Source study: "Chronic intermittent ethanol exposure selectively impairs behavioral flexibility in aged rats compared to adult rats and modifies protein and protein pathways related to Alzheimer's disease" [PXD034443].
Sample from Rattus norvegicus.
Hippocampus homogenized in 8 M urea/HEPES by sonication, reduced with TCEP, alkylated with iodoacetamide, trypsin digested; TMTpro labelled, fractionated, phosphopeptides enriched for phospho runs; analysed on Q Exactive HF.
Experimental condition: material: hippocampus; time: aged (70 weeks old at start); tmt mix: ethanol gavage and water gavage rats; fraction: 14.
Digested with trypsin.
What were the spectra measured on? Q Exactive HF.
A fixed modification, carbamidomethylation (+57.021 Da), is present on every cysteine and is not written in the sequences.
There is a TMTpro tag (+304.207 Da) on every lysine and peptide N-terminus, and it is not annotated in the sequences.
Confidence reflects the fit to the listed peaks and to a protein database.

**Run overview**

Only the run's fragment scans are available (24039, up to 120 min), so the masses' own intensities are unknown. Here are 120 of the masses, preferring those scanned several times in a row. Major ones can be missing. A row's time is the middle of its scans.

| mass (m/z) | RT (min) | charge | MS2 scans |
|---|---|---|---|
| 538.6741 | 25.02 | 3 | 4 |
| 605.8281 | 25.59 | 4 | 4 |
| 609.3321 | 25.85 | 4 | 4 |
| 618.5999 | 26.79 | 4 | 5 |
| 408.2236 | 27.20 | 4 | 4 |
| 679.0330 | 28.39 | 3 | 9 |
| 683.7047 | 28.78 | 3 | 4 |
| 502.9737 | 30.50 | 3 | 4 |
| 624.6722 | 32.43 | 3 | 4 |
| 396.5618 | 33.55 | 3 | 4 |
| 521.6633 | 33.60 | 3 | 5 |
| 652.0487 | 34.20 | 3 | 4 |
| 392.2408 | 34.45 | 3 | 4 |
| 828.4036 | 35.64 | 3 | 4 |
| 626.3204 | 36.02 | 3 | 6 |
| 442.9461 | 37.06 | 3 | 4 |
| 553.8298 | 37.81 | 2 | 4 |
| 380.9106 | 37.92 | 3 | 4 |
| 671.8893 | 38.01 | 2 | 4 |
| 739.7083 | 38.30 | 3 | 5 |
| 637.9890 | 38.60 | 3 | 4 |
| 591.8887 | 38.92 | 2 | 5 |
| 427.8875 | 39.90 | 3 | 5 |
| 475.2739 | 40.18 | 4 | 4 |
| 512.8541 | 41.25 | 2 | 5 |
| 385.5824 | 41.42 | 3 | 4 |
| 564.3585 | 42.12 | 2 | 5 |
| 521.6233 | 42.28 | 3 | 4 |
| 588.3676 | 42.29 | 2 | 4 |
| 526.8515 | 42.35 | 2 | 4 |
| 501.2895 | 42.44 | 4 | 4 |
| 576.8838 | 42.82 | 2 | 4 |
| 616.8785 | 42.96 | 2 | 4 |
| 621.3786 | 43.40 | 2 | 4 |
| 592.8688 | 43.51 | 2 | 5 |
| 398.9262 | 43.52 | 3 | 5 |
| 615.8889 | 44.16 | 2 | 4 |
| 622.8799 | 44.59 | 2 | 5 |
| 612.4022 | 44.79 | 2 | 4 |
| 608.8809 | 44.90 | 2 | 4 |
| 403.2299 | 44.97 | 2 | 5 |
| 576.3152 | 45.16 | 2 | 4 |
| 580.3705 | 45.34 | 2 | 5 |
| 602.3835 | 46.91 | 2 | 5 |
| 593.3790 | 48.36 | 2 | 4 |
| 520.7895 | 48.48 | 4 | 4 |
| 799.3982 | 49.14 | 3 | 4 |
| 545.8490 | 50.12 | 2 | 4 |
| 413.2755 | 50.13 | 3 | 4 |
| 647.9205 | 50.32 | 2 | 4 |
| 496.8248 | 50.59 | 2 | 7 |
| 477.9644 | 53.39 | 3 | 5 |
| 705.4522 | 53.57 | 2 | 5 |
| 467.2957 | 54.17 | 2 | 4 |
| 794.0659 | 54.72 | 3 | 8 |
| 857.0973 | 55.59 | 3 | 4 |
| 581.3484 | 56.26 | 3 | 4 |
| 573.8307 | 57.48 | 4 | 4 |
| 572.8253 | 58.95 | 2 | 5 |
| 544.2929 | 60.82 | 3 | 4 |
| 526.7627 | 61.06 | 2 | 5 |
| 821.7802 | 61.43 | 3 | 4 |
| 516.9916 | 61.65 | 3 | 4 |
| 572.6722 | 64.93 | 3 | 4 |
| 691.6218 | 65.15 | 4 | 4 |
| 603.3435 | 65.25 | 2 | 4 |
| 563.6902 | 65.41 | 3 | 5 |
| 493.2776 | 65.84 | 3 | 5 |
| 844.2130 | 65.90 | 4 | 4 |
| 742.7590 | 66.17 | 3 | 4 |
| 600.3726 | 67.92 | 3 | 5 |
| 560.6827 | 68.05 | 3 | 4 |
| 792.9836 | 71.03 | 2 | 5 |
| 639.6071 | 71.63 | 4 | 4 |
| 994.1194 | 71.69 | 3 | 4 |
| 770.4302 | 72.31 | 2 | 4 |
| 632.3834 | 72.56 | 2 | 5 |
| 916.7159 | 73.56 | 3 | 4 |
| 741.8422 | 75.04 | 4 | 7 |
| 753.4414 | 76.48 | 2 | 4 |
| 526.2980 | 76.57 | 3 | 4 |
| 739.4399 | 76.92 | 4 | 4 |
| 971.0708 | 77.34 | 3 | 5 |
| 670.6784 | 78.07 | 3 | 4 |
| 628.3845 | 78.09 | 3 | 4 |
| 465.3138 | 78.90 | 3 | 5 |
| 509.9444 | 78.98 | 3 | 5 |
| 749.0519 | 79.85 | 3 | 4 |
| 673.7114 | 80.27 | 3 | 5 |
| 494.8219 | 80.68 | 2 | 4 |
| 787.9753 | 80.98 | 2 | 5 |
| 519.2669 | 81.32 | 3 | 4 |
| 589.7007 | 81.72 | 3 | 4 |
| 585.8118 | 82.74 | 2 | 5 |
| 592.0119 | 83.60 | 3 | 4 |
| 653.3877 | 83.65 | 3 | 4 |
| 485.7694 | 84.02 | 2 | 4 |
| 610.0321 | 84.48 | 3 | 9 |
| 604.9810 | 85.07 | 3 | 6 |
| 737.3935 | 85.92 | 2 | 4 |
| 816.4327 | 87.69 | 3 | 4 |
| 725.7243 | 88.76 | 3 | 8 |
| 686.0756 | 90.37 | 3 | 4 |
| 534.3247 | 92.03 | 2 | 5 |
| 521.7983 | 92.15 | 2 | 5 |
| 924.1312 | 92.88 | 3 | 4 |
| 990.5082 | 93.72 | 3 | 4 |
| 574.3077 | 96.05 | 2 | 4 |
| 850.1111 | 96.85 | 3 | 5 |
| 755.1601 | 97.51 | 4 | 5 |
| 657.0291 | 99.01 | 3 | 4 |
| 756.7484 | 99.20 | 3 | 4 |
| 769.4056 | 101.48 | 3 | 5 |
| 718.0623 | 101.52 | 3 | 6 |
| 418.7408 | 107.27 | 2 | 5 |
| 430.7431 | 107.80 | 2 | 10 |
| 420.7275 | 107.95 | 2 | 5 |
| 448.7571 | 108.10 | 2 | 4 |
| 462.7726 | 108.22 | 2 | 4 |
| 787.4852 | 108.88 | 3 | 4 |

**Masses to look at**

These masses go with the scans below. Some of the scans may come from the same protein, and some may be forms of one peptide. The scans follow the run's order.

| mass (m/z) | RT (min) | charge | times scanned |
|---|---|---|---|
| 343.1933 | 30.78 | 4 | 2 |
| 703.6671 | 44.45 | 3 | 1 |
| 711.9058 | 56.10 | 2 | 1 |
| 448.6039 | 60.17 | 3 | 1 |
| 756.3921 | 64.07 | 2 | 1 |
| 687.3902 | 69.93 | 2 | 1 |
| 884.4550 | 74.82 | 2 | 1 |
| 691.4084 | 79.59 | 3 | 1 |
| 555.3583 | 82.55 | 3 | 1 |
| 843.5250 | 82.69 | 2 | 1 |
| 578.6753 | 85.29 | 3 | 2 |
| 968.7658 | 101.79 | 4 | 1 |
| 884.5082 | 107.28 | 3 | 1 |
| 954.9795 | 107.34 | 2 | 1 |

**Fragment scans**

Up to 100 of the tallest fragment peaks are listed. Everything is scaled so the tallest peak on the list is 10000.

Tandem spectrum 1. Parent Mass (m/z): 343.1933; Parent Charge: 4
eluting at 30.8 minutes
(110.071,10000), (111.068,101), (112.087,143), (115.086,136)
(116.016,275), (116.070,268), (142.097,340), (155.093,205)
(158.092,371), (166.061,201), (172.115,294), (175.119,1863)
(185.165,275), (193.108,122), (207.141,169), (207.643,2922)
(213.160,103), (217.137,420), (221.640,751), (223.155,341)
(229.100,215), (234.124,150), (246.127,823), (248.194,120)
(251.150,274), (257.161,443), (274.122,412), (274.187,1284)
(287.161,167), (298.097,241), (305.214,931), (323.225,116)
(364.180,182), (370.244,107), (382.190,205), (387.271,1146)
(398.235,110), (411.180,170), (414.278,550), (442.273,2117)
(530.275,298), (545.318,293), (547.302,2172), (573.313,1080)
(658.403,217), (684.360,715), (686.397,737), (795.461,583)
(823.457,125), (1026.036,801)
Best candidate: HMLHCLVR (prob. 99%)
Protein: Translation initiation factor eIF2B subunit delta (Eif2b4, Q63186)
Fragment assignments: 110.071 = immonium H; 547.302 = y4; 442.273 = b1; 175.119 = y1; 274.187 = y2; 387.271 = y3; 573.313 = b2; 305.214 = cleaved tag; 246.127 = internal CL-CO; 221.640 = b1^2; 686.397 = b3; 684.360 = y5; 795.461 = a4; 414.278 = a1; 257.161 = y2-NH3; 274.122 = internal CL; 158.092 = y1-NH3; 223.155 = internal LH-CO; 530.275 = y4-NH3; 545.318 = a2; 185.165 = internal LV-CO; 251.150 = internal LH; 298.097 = internal HC; 658.403 = a3; 382.190 = internal MLH; 411.180 = internal LHC; 287.161 = b2^2; 112.087 = immonium R-NH3; 823.457 = b4; 370.244 = y3-NH3; 213.160 = internal LV

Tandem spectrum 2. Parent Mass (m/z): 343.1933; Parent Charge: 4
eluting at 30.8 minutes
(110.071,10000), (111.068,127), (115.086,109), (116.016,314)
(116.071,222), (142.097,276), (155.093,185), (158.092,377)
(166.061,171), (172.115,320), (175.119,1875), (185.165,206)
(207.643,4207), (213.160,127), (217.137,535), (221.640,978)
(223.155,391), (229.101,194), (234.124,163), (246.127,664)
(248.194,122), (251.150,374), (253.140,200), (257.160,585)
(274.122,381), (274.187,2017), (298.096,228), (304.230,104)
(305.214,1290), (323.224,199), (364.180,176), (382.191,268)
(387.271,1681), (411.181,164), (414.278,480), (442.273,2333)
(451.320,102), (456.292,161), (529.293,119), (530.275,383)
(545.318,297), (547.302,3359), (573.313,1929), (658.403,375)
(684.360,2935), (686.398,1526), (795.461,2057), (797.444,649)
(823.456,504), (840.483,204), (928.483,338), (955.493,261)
Same precursor as scan 1 and at about the same time. The peaks in common include that scan's b2, b3, b4, y1, y2, y3, y4 and y5.
Best candidate: HMLHCLVR (prob. 99%)
Protein: Translation initiation factor eIF2B subunit delta (Eif2b4, Q63186)
Fragment assignments: 110.071 = immonium H; 547.302 = y4; 684.360 = y5; 442.273 = b1; 795.461 = a4; 274.187 = y2; 573.313 = b2; 175.119 = y1; 387.271 = y3; 686.398 = b3; 305.214 = cleaved tag; 221.640 = b1^2; 246.127 = internal CL-CO; 797.444 = y6; 257.160 = y2-NH3; 823.456 = b4; 414.278 = a1; 223.155 = internal LH-CO; 530.275 = y4-NH3; 274.122 = internal CL; 158.092 = y1-NH3; 658.403 = a3; 251.150 = internal LH; 928.483 = y7; 545.318 = a2; 382.191 = internal MLH; 298.096 = internal HC; 185.165 = internal LV-CO; 411.181 = internal LHC; 213.160 = internal LV; 529.293 = y4-H2O

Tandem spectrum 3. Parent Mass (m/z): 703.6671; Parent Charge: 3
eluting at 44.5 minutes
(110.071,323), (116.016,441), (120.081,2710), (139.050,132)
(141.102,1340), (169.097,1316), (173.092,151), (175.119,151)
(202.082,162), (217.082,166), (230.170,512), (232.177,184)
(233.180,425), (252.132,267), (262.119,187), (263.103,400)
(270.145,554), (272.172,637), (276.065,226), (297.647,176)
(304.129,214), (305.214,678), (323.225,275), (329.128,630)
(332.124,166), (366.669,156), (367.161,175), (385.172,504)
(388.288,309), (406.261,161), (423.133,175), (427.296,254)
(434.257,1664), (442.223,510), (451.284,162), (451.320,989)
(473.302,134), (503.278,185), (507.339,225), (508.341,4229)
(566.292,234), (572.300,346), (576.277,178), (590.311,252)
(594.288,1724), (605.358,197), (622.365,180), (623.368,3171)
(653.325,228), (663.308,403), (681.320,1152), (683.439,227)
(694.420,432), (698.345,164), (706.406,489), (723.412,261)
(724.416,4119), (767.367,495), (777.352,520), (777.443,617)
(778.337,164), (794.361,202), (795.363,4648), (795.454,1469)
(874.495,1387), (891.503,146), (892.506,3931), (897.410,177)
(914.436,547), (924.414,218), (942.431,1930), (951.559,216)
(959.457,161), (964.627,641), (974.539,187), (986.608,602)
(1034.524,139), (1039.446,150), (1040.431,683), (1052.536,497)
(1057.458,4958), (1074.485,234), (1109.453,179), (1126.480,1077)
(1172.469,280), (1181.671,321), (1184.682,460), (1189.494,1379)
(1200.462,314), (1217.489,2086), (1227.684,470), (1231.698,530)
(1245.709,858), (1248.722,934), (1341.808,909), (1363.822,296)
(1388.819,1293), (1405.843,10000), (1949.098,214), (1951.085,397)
Best candidate: ECSNFDCPATDGK (prob. 99%)
Protein: Adhesion G protein-coupled receptor B2 (Adgrb2, D3ZN99)
Fragment assignments: 1057.458 = b6; 795.363 = b4; 508.341 = y2; 724.416 = y4; 892.506 = y6; 623.368 = y3; 120.081 = immonium F; 1217.489 = b7; 942.431 = b5; 594.288 = b2; 434.257 = b1; 795.454 = y5; 874.495 = y6-H2O; 1189.494 = a7; 141.102 = internal PA-CO; 169.097 = internal PA; 681.320 = b3; 451.320 = y1; 1040.431 = b6-NH3; 305.214 = cleaved tag; 329.128 = internal CPA; 777.443 = y5-H2O; 270.145 = internal PAT; 914.436 = a5; 777.352 = b4-H2O; 385.172 = internal PATD; 1052.536 = y7; 767.367 = a4; 706.406 = y4-H2O; 663.308 = b3-H2O; 263.103 = internal FD; 1200.462 = b7-NH3; 252.132 = internal PAT-H2O; 566.292 = a2; 653.325 = a3; 276.065 = internal DC; 924.414 = b5-H2O; 605.358 = y3-H2O; 262.119 = internal NF; 576.277 = b2-H2O; 423.133 = internal FDC; 217.082 = internal TD; 778.337 = b4-NH3; 202.082 = internal SN; 406.261 = a1; 173.092 = internal AT; 1039.446 = b6-H2O; 1034.524 = y7-H2O

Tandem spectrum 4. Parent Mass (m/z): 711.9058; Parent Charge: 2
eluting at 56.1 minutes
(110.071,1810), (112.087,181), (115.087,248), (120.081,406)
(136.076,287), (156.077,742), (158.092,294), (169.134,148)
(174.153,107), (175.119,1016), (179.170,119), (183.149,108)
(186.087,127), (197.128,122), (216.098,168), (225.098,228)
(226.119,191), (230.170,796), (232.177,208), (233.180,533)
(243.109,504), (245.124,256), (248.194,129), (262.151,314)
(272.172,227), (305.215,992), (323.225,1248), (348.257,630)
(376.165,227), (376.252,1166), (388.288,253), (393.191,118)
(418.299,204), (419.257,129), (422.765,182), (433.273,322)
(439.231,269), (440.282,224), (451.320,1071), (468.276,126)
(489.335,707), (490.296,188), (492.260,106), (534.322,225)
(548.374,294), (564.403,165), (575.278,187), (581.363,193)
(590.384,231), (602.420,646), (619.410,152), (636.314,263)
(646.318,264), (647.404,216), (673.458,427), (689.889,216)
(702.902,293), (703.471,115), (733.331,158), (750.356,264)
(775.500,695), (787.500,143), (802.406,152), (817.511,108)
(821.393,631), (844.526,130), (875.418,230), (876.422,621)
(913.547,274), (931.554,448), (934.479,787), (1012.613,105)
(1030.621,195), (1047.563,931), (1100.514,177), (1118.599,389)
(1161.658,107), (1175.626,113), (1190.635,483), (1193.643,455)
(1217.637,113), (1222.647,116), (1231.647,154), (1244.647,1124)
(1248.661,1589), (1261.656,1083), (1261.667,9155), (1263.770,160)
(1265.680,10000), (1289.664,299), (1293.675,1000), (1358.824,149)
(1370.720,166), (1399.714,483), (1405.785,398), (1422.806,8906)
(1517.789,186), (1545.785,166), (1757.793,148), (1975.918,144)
Best candidate: ALLANGSVMSR (prob. 99%)
Protein: Translation initiation factor eIF2B subunit delta (Eif2b4, Q63186)
Fragment assignments: 1422.806 = precursor; 376.252 = b1; 175.119 = y1; 305.215 = cleaved tag; 1047.563 = y10; 934.479 = y9; 489.335 = b2; 602.420 = b3; 821.393 = y8; 348.257 = a1; 931.554 = b7; 673.458 = b4; 262.151 = y2; 158.092 = y1-NH3; 702.902 = precursor-H2O^2; 913.547 = b7-H2O; 750.356 = y7; 636.314 = y6; 245.124 = y2-NH3; 376.165 = y3-NH3; 1030.621 = b8; 112.087 = immonium R-NH3; 733.331 = y7-NH3; 787.500 = b5; 844.526 = b6; 393.191 = y3; 1161.658 = b9; 492.260 = y4; 1012.613 = b8-H2O

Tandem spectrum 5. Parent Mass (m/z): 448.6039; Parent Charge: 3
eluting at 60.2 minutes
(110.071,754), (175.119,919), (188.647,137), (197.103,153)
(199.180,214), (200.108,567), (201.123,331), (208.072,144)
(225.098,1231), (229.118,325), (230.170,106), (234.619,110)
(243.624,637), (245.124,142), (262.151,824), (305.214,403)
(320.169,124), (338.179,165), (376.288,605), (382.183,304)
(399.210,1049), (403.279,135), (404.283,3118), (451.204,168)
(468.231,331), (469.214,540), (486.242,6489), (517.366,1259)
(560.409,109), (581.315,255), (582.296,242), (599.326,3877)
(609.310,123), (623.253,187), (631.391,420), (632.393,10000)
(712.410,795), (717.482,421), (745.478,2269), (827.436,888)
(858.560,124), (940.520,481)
Best candidate: VLDIISHSR (prob. 99%)
Protein: Large ribosomal subunit protein mL37 (Mrpl37, Q6AXT0)
Fragment assignments: 632.393 = b3; 486.242 = y4; 599.326 = y5; 404.283 = b1; 745.478 = b4; 517.366 = b2; 225.098 = internal SH; 399.210 = y3; 175.119 = y1; 827.436 = y7; 262.151 = y2; 712.410 = y6; 110.071 = immonium H; 243.624 = y4^2; 376.288 = a1; 200.108 = y3^2; 469.214 = y4-NH3; 940.520 = y8; 717.482 = a4; 305.214 = cleaved tag; 468.231 = y4-H2O; 201.123 = internal IS; 229.118 = internal LD; 382.183 = y3-NH3; 581.315 = y5-H2O; 582.296 = y5-NH3; 338.179 = internal ISH; 197.103 = internal SH-CO; 245.124 = y2-NH3; 858.560 = b5; 320.169 = internal ISH-H2O; 234.619 = y4-H2O^2

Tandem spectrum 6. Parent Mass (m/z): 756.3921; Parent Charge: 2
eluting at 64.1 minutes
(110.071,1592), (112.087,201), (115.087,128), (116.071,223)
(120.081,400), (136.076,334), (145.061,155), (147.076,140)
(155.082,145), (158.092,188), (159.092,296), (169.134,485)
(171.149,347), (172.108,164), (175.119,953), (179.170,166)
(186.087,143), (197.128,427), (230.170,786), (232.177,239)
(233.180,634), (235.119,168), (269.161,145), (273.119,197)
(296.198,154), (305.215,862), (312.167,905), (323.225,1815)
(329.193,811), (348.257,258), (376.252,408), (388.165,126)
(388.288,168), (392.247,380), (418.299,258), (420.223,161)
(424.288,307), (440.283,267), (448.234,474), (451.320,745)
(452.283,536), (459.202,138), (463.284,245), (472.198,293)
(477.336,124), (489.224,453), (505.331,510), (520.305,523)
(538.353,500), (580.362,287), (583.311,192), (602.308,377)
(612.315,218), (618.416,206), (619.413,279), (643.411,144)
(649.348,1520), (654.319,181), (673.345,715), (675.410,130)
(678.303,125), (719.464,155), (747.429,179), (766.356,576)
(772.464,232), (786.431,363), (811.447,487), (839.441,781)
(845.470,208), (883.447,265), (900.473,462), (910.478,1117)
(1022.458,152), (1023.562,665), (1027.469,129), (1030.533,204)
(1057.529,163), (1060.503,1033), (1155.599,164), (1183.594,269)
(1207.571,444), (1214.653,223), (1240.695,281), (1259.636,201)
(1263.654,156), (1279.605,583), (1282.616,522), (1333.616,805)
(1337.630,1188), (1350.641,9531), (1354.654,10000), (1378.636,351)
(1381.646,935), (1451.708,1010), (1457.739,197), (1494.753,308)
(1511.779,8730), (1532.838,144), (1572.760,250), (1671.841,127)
Best candidate: FCNIALCPGR (prob. 99%)
Protein: Adhesion G protein-coupled receptor B1 (Adgrb1, C0HL12)
Fragment assignments: 1511.779 = precursor; 910.478 = b5; 1060.503 = y9; 175.119 = y1; 312.167 = y3-NH3; 305.215 = cleaved tag; 329.193 = y3; 839.441 = b4; 673.345 = y6; 1023.562 = b6; 452.283 = b1; 811.447 = a4; 900.473 = y8; 489.224 = y4; 120.081 = immonium F; 602.308 = y5; 786.431 = y7; 424.288 = a1; 472.198 = y4-NH3; 1183.594 = b7; 883.447 = y8-NH3; 612.315 = b2; 112.087 = immonium R-NH3; 158.092 = y1-NH3; 1155.599 = a7

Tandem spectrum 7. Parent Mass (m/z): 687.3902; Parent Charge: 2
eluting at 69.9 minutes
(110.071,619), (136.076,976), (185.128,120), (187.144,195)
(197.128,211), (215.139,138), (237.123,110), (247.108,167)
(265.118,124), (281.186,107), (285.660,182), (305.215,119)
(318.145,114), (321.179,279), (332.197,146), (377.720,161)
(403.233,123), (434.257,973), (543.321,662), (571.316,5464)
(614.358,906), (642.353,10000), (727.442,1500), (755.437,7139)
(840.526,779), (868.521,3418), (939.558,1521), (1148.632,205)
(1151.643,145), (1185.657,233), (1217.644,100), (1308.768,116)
Best candidate: unidentified

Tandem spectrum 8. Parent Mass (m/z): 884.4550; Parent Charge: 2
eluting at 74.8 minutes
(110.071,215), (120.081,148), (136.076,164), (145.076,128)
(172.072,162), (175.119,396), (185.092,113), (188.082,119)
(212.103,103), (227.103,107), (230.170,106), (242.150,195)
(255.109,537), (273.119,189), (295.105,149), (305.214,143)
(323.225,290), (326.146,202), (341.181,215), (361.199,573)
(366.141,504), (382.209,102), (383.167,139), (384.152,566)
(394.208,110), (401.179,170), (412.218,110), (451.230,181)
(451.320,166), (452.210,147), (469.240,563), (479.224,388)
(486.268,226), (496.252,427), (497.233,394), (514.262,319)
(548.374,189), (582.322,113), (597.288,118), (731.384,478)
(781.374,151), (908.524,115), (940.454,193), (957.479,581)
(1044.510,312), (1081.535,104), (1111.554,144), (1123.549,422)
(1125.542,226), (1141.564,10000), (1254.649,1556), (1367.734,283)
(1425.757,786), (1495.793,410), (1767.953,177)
Best candidate: unknown

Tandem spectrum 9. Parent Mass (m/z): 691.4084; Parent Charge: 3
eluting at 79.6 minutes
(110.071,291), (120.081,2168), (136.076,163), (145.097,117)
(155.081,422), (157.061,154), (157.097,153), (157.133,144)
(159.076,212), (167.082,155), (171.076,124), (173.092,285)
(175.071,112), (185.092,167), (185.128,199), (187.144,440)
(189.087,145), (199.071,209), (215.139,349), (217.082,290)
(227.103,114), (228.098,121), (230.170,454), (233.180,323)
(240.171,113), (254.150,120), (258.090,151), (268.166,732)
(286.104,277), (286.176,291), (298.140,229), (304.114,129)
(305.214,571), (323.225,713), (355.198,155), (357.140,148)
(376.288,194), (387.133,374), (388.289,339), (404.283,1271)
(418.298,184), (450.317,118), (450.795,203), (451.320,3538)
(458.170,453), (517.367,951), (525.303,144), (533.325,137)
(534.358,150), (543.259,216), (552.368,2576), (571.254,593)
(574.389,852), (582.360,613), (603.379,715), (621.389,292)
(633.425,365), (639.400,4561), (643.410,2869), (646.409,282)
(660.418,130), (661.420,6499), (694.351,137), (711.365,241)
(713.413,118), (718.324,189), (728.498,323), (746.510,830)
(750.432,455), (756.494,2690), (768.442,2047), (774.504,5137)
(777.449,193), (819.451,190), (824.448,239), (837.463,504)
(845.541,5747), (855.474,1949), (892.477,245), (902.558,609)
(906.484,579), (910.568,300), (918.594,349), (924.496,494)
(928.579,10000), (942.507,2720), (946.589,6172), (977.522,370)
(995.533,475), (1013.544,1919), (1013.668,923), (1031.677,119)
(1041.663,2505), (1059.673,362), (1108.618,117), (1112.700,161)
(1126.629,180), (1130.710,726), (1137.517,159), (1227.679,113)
Best candidate: VIGSIATIASSESTK (prob. 99%)
Protein: VPS10 domain-containing receptor SorCS3 (Sorcs3, D4A2I9)
Fragment assignments: 928.579 = b7-H2O; 661.420 = b4; 946.589 = b7; 845.541 = b6; 774.504 = b5; 639.400 = y3; 451.320 = y1; 643.410 = b4-H2O; 942.507 = y6; 756.494 = b5-H2O; 552.368 = y2; 1041.663 = b8-H2O; 768.442 = y4; 855.474 = y5; 1013.544 = y7; 404.283 = b1; 517.367 = b2; 574.389 = b3; 746.510 = a5; 268.166 = internal IAT-H2O; 1130.710 = b9; 305.214 = cleaved tag; 837.463 = y5-H2O; 924.496 = y6-H2O; 995.533 = y7-H2O; 750.432 = y4-H2O; 187.144 = internal TI-CO; 155.081 = internal AT-H2O; 633.425 = a4; 1059.673 = b8; 215.139 = internal TI; 918.594 = a7; 621.389 = y3-H2O; 286.176 = internal IAT; 217.082 = internal SE; 173.092 = internal AT; 286.104 = internal SSE-H2O; 159.076 = internal AS; 199.071 = internal SE-H2O; 185.128 = internal IA; 376.288 = a1; 1126.629 = y8; 1112.700 = b9-H2O; 157.061 = internal SS-H2O; 534.358 = y2-H2O; 189.087 = internal ST; 157.133 = internal IA-CO; 304.114 = internal SSE; 171.076 = internal ST-H2O; 1031.677 = a8; 1108.618 = y8-H2O; 145.097 = internal AT-CO; 1227.679 = y9; 175.071 = internal SS

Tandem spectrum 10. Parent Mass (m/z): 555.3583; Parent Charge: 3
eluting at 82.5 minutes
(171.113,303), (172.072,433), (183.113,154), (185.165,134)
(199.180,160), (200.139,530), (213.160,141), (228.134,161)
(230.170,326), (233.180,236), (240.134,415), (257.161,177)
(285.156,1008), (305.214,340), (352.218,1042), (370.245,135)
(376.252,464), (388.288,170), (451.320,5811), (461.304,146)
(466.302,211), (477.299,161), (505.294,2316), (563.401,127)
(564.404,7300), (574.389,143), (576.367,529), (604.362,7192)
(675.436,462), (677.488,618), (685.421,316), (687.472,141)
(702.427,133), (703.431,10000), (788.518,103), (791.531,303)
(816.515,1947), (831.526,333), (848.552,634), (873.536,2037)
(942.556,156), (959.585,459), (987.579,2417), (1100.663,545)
Best candidate: AEVVLGNIIK (prob. 99%)
Protein: Voltage-gated potassium channel subunit beta-2 (Kcnab2, P62483)
Fragment assignments: 703.431 = b4; 564.404 = y2; 604.362 = b3; 451.320 = y1; 987.579 = b7; 505.294 = b2; 873.536 = b6; 816.515 = b5; 285.156 = internal LGN; 848.552 = y5; 677.488 = y3; 1100.663 = b8; 200.139 = internal NI-CO; 576.367 = a3; 376.252 = b1; 675.436 = a4; 959.585 = a7; 172.072 = internal GN; 305.214 = cleaved tag; 831.526 = y5-NH3; 685.421 = b4-H2O; 171.113 = internal LG; 791.531 = y4; 228.134 = internal NI; 477.299 = a2; 213.160 = internal VL; 185.165 = internal VL-CO; 788.518 = a5

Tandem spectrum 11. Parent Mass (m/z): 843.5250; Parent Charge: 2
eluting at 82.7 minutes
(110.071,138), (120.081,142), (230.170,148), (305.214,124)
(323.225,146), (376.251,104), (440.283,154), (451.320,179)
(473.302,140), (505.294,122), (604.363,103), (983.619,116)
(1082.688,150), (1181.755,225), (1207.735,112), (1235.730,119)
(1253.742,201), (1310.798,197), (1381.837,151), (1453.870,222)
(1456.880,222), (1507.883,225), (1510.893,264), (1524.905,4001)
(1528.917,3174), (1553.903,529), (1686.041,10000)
Best candidate: none found

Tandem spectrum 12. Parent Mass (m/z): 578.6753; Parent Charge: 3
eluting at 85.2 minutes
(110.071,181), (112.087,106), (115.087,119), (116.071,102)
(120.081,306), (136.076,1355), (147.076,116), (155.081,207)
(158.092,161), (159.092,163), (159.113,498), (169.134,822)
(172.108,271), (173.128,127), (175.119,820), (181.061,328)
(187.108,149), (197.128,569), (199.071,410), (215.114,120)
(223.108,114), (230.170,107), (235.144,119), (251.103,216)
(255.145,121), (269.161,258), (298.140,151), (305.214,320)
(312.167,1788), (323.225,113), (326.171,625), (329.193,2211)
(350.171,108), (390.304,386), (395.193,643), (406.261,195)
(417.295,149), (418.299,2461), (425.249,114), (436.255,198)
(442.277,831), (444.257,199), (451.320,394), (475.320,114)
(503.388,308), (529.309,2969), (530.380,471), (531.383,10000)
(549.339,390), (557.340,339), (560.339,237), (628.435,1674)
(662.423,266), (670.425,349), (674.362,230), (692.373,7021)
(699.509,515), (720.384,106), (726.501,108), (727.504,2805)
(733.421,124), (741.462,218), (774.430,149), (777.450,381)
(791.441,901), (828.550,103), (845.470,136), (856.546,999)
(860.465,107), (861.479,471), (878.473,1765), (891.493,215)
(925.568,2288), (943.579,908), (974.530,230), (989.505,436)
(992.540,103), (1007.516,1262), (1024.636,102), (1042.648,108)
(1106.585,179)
Best candidate: LLPVESVYSIPGR (prob. 99%)
Protein: Elongation factor Tu, mitochondrial (Tufm, P85834)
Fragment assignments: 531.383 = b2; 692.373 = y6; 529.309 = y5; 727.504 = b4; 418.299 = b1; 925.568 = b6-H2O; 329.193 = y3; 312.167 = y3-NH3; 878.473 = y8; 628.435 = b3; 136.076 = immonium Y; 1007.516 = y9; 856.546 = b5; 943.579 = b6; 791.441 = y7; 442.277 = y4; 169.134 = internal PV-CO; 175.119 = y1; 326.171 = internal PVE; 197.128 = internal PV; 699.509 = a4; 159.113 = internal SV-CO; 989.505 = y9-H2O; 390.304 = a1; 305.214 = cleaved tag; 503.388 = a2; 674.362 = y6-H2O; 251.103 = internal YS; 155.081 = internal PG; 1106.585 = y10; 158.092 = y1-NH3; 187.108 = internal SV; 215.114 = y2-NH3; 223.108 = internal YS-CO; 425.249 = y4-NH3; 1042.648 = b7; 350.171 = internal SVY; 860.465 = y8-H2O; 112.087 = immonium R-NH3; 828.550 = a5; 1024.636 = b7-H2O

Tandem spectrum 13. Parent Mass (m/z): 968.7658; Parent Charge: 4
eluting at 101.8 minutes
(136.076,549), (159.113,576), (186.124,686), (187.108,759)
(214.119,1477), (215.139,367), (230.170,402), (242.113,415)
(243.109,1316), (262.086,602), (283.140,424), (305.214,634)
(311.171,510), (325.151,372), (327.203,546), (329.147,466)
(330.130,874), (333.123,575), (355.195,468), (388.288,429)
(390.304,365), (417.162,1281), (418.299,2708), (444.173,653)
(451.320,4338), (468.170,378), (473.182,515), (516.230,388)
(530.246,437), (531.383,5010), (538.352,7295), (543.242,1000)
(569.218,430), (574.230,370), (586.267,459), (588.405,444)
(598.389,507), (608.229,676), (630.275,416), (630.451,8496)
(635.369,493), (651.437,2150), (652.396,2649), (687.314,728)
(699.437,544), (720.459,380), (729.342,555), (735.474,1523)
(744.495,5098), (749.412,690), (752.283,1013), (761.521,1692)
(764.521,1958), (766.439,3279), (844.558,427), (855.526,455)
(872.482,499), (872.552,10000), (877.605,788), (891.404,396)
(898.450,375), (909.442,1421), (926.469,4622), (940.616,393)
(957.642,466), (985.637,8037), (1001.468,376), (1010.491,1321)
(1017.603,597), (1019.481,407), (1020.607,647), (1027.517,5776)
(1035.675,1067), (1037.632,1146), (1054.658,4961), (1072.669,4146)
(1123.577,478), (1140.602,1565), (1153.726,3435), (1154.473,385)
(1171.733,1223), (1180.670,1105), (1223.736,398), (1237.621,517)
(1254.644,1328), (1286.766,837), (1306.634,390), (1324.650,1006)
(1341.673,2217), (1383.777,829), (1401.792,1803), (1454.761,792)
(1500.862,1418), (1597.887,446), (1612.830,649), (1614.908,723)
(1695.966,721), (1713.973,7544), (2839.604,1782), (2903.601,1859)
Best candidate: ILVNQLSVDDVNVLTCATGTLSNLTCNNSK (prob. 99%)
Protein: Junction plakoglobin (Jup, Q6P0K8)
Fragment assignments: 872.552 = b5; 630.451 = b3; 985.637 = b6; 1713.973 = b13; 538.352 = y2; 1027.517 = y6; 744.495 = b4; 531.383 = b2; 1054.658 = b7-H2O; 926.469 = y5; 451.320 = y1; 1072.669 = b7; 1153.726 = b8-H2O; 766.439 = y4; 418.299 = b1; 652.396 = y3; 1341.673 = y9; 1401.792 = b10; 1140.602 = y7; 214.119 = internal VN; 909.442 = y5-NH3; 1500.862 = b11; 1254.644 = y8; 1010.491 = y6-NH3; 243.109 = internal NQ; 417.162 = internal SVDD; 1171.733 = b8; 1324.650 = y9-NH3; 330.130 = internal VDD; 1286.766 = b9; 1383.777 = b10-H2O; 1454.761 = y10; 187.108 = internal SV; 1614.908 = b12; 1695.966 = b13-H2O; 749.412 = y4-NH3; 186.124 = internal VN-CO; 444.173 = internal DDVN; 1612.830 = y12; 305.214 = cleaved tag; 262.086 = internal TC; 159.113 = internal SV-CO; 333.123 = internal TCA; 327.203 = internal LVN; 1237.621 = y8-NH3; 635.369 = y3-NH3; 1123.577 = y7-NH3; 329.147 = internal DVN; 957.642 = a6; 855.526 = b5-NH3; 1597.887 = b12-NH3; 844.558 = a5; 215.139 = internal LT; 390.304 = a1

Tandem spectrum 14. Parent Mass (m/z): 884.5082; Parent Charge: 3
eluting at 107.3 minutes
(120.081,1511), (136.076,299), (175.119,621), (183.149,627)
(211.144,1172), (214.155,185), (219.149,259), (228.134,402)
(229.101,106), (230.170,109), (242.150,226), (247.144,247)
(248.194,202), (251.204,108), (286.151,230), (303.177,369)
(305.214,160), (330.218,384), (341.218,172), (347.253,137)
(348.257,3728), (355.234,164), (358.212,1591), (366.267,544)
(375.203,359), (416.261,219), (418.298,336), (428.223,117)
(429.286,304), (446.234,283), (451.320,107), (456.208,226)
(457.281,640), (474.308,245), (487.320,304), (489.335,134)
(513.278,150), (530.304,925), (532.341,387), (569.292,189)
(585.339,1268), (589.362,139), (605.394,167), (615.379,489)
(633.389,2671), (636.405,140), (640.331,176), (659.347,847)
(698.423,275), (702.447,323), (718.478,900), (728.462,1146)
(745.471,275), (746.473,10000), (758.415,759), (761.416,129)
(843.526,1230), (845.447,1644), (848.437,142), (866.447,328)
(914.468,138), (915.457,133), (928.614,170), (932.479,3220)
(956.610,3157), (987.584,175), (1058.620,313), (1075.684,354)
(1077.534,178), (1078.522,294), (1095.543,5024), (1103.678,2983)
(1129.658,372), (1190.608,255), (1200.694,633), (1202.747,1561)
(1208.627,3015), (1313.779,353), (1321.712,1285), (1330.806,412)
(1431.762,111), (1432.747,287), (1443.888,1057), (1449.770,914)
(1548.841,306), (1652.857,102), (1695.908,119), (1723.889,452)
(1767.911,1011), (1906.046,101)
Best candidate: LNTIPLFVQLLYSSVENIQR (prob. 99%)
Protein: Junction plakoglobin (Jup, Q6P0K8)
Fragment assignments: 746.473 = b4; 1095.543 = y9; 932.479 = y8; 956.610 = b6; 1208.627 = y10; 1103.678 = b7; 633.389 = b3; 845.447 = y7; 358.212 = internal PLF; 1202.747 = b8; 120.081 = immonium F; 1321.712 = y11; 585.339 = internal PLFVQ; 843.526 = b5; 211.144 = internal IP; 728.462 = b4-H2O; 1443.888 = b10; 530.304 = y4; 1449.770 = y12; 718.478 = a4; 659.347 = y5; 758.415 = y6; 457.281 = internal PLFV; 183.149 = internal IP-CO; 175.119 = y1; 615.379 = b3-H2O; 1330.806 = b9; 228.134 = internal VQ; 532.341 = b2; 303.177 = y2; 375.203 = internal FVQ; 1075.684 = a7; 1313.779 = b9-NH3; 418.298 = b1; 1548.841 = y13; 136.076 = immonium Y; 1078.522 = y9-NH3; 1432.747 = y12-NH3; 698.423 = internal PLFVQL; 219.149 = internal FV-CO; 1190.608 = y10-H2O; 247.144 = internal FV; 286.151 = y2-NH3; 242.150 = internal QL; 416.261 = y3; 214.155 = internal QL-CO; 1077.534 = y9-H2O; 341.218 = internal VQL; 928.614 = a6; 605.394 = a3; 355.234 = internal QLL; 305.214 = cleaved tag; 513.278 = y4-NH3; 914.468 = y8-H2O; 915.457 = y8-NH3; 1695.908 = y14; 1431.762 = y12-H2O; 1906.046 = y16

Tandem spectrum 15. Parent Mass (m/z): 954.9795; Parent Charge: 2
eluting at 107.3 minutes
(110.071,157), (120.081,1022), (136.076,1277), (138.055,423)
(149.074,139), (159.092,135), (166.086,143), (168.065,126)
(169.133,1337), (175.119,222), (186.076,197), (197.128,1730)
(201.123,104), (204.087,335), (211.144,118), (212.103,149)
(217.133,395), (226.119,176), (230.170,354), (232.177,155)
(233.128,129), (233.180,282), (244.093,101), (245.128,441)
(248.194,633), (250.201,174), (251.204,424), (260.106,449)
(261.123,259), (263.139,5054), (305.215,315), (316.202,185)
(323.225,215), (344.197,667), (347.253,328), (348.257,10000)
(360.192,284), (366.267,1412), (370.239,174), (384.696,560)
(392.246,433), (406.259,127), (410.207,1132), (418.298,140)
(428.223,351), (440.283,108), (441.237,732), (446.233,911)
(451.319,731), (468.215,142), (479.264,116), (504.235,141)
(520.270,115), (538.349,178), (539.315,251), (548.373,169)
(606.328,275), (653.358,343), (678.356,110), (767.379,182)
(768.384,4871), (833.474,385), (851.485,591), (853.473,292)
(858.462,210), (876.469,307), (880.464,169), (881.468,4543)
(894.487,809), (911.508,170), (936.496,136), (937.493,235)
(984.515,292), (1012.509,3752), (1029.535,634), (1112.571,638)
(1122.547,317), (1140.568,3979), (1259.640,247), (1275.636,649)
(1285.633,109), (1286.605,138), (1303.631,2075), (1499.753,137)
Best candidate: SFNDLMQYPVFPF (prob. 99%)
Protein: Lysosomal-trafficking regulator (Lyst, A0A8I6B436)
Fragment assignments: 263.139 = y2; 768.384 = b4; 881.468 = b5; 1140.568 = b7; 1012.509 = b6; 1303.631 = b8; 197.128 = internal PV; 169.133 = internal PV-CO; 136.076 = immonium Y; 410.207 = y3; 120.081 = immonium F; 344.197 = internal PVF; 1275.636 = a8; 1112.571 = a7; 260.106 = internal MQ; 245.128 = y2-H2O; 392.246 = b1; 653.358 = b3; 1122.547 = b7-H2O; 305.215 = cleaved tag; 853.473 = a5; 984.515 = a6; 360.192 = internal YPV; 606.328 = y5; 261.123 = internal YP; 539.315 = b2; 166.086 = y1; 1286.605 = b8-NH3; 1499.753 = b10; 233.128 = internal YP-CO

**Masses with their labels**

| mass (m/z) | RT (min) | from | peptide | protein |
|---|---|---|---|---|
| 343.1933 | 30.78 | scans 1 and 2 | HMLHCLVR | Eif2b4 |
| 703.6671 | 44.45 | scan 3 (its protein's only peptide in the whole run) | ECSNFDCPATDGK | Adgrb2 (rests on one peptide) |
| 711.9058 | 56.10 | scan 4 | ALLANGSVMSR | Eif2b4 |
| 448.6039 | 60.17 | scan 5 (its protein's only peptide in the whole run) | VLDIISHSR | Mrpl37 (rests on one peptide) |
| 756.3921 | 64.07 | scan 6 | FCNIALCPGR | Adgrb1 |
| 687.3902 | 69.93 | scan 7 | unlabelled | - |
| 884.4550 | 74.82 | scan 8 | unlabelled | - |
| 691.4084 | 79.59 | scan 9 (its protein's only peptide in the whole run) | VIGSIATIASSESTK | Sorcs3 (rests on one peptide) |
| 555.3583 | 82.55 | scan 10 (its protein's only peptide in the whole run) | AEVVLGNIIK | Kcnab2 (rests on one peptide) |
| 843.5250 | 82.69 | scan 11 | unlabelled | - |
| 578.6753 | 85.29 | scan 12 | LLPVESVYSIPGR | Tufm |
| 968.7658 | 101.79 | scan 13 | ILVNQLSVDDVNVLTCATGTLSNLTCNNSK | Jup |
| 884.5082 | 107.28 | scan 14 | LNTIPLFVQLLYSSVENIQR | Jup |
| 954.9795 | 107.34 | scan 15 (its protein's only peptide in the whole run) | SFNDLMQYPVFPF | Lyst (rests on one peptide) |

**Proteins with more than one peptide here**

- Scans 1, 2 and 4: 2 peptides of Translation initiation factor eIF2B subunit delta (Eif2b4, Q63186). These scans cover residues 372-379 and 408-418 of its 524 residues.
- Scans 13 and 14: 2 peptides of Junction plakoglobin (Jup, Q6P0K8). These scans cover residues 395-424 and 583-602 of its 745 residues.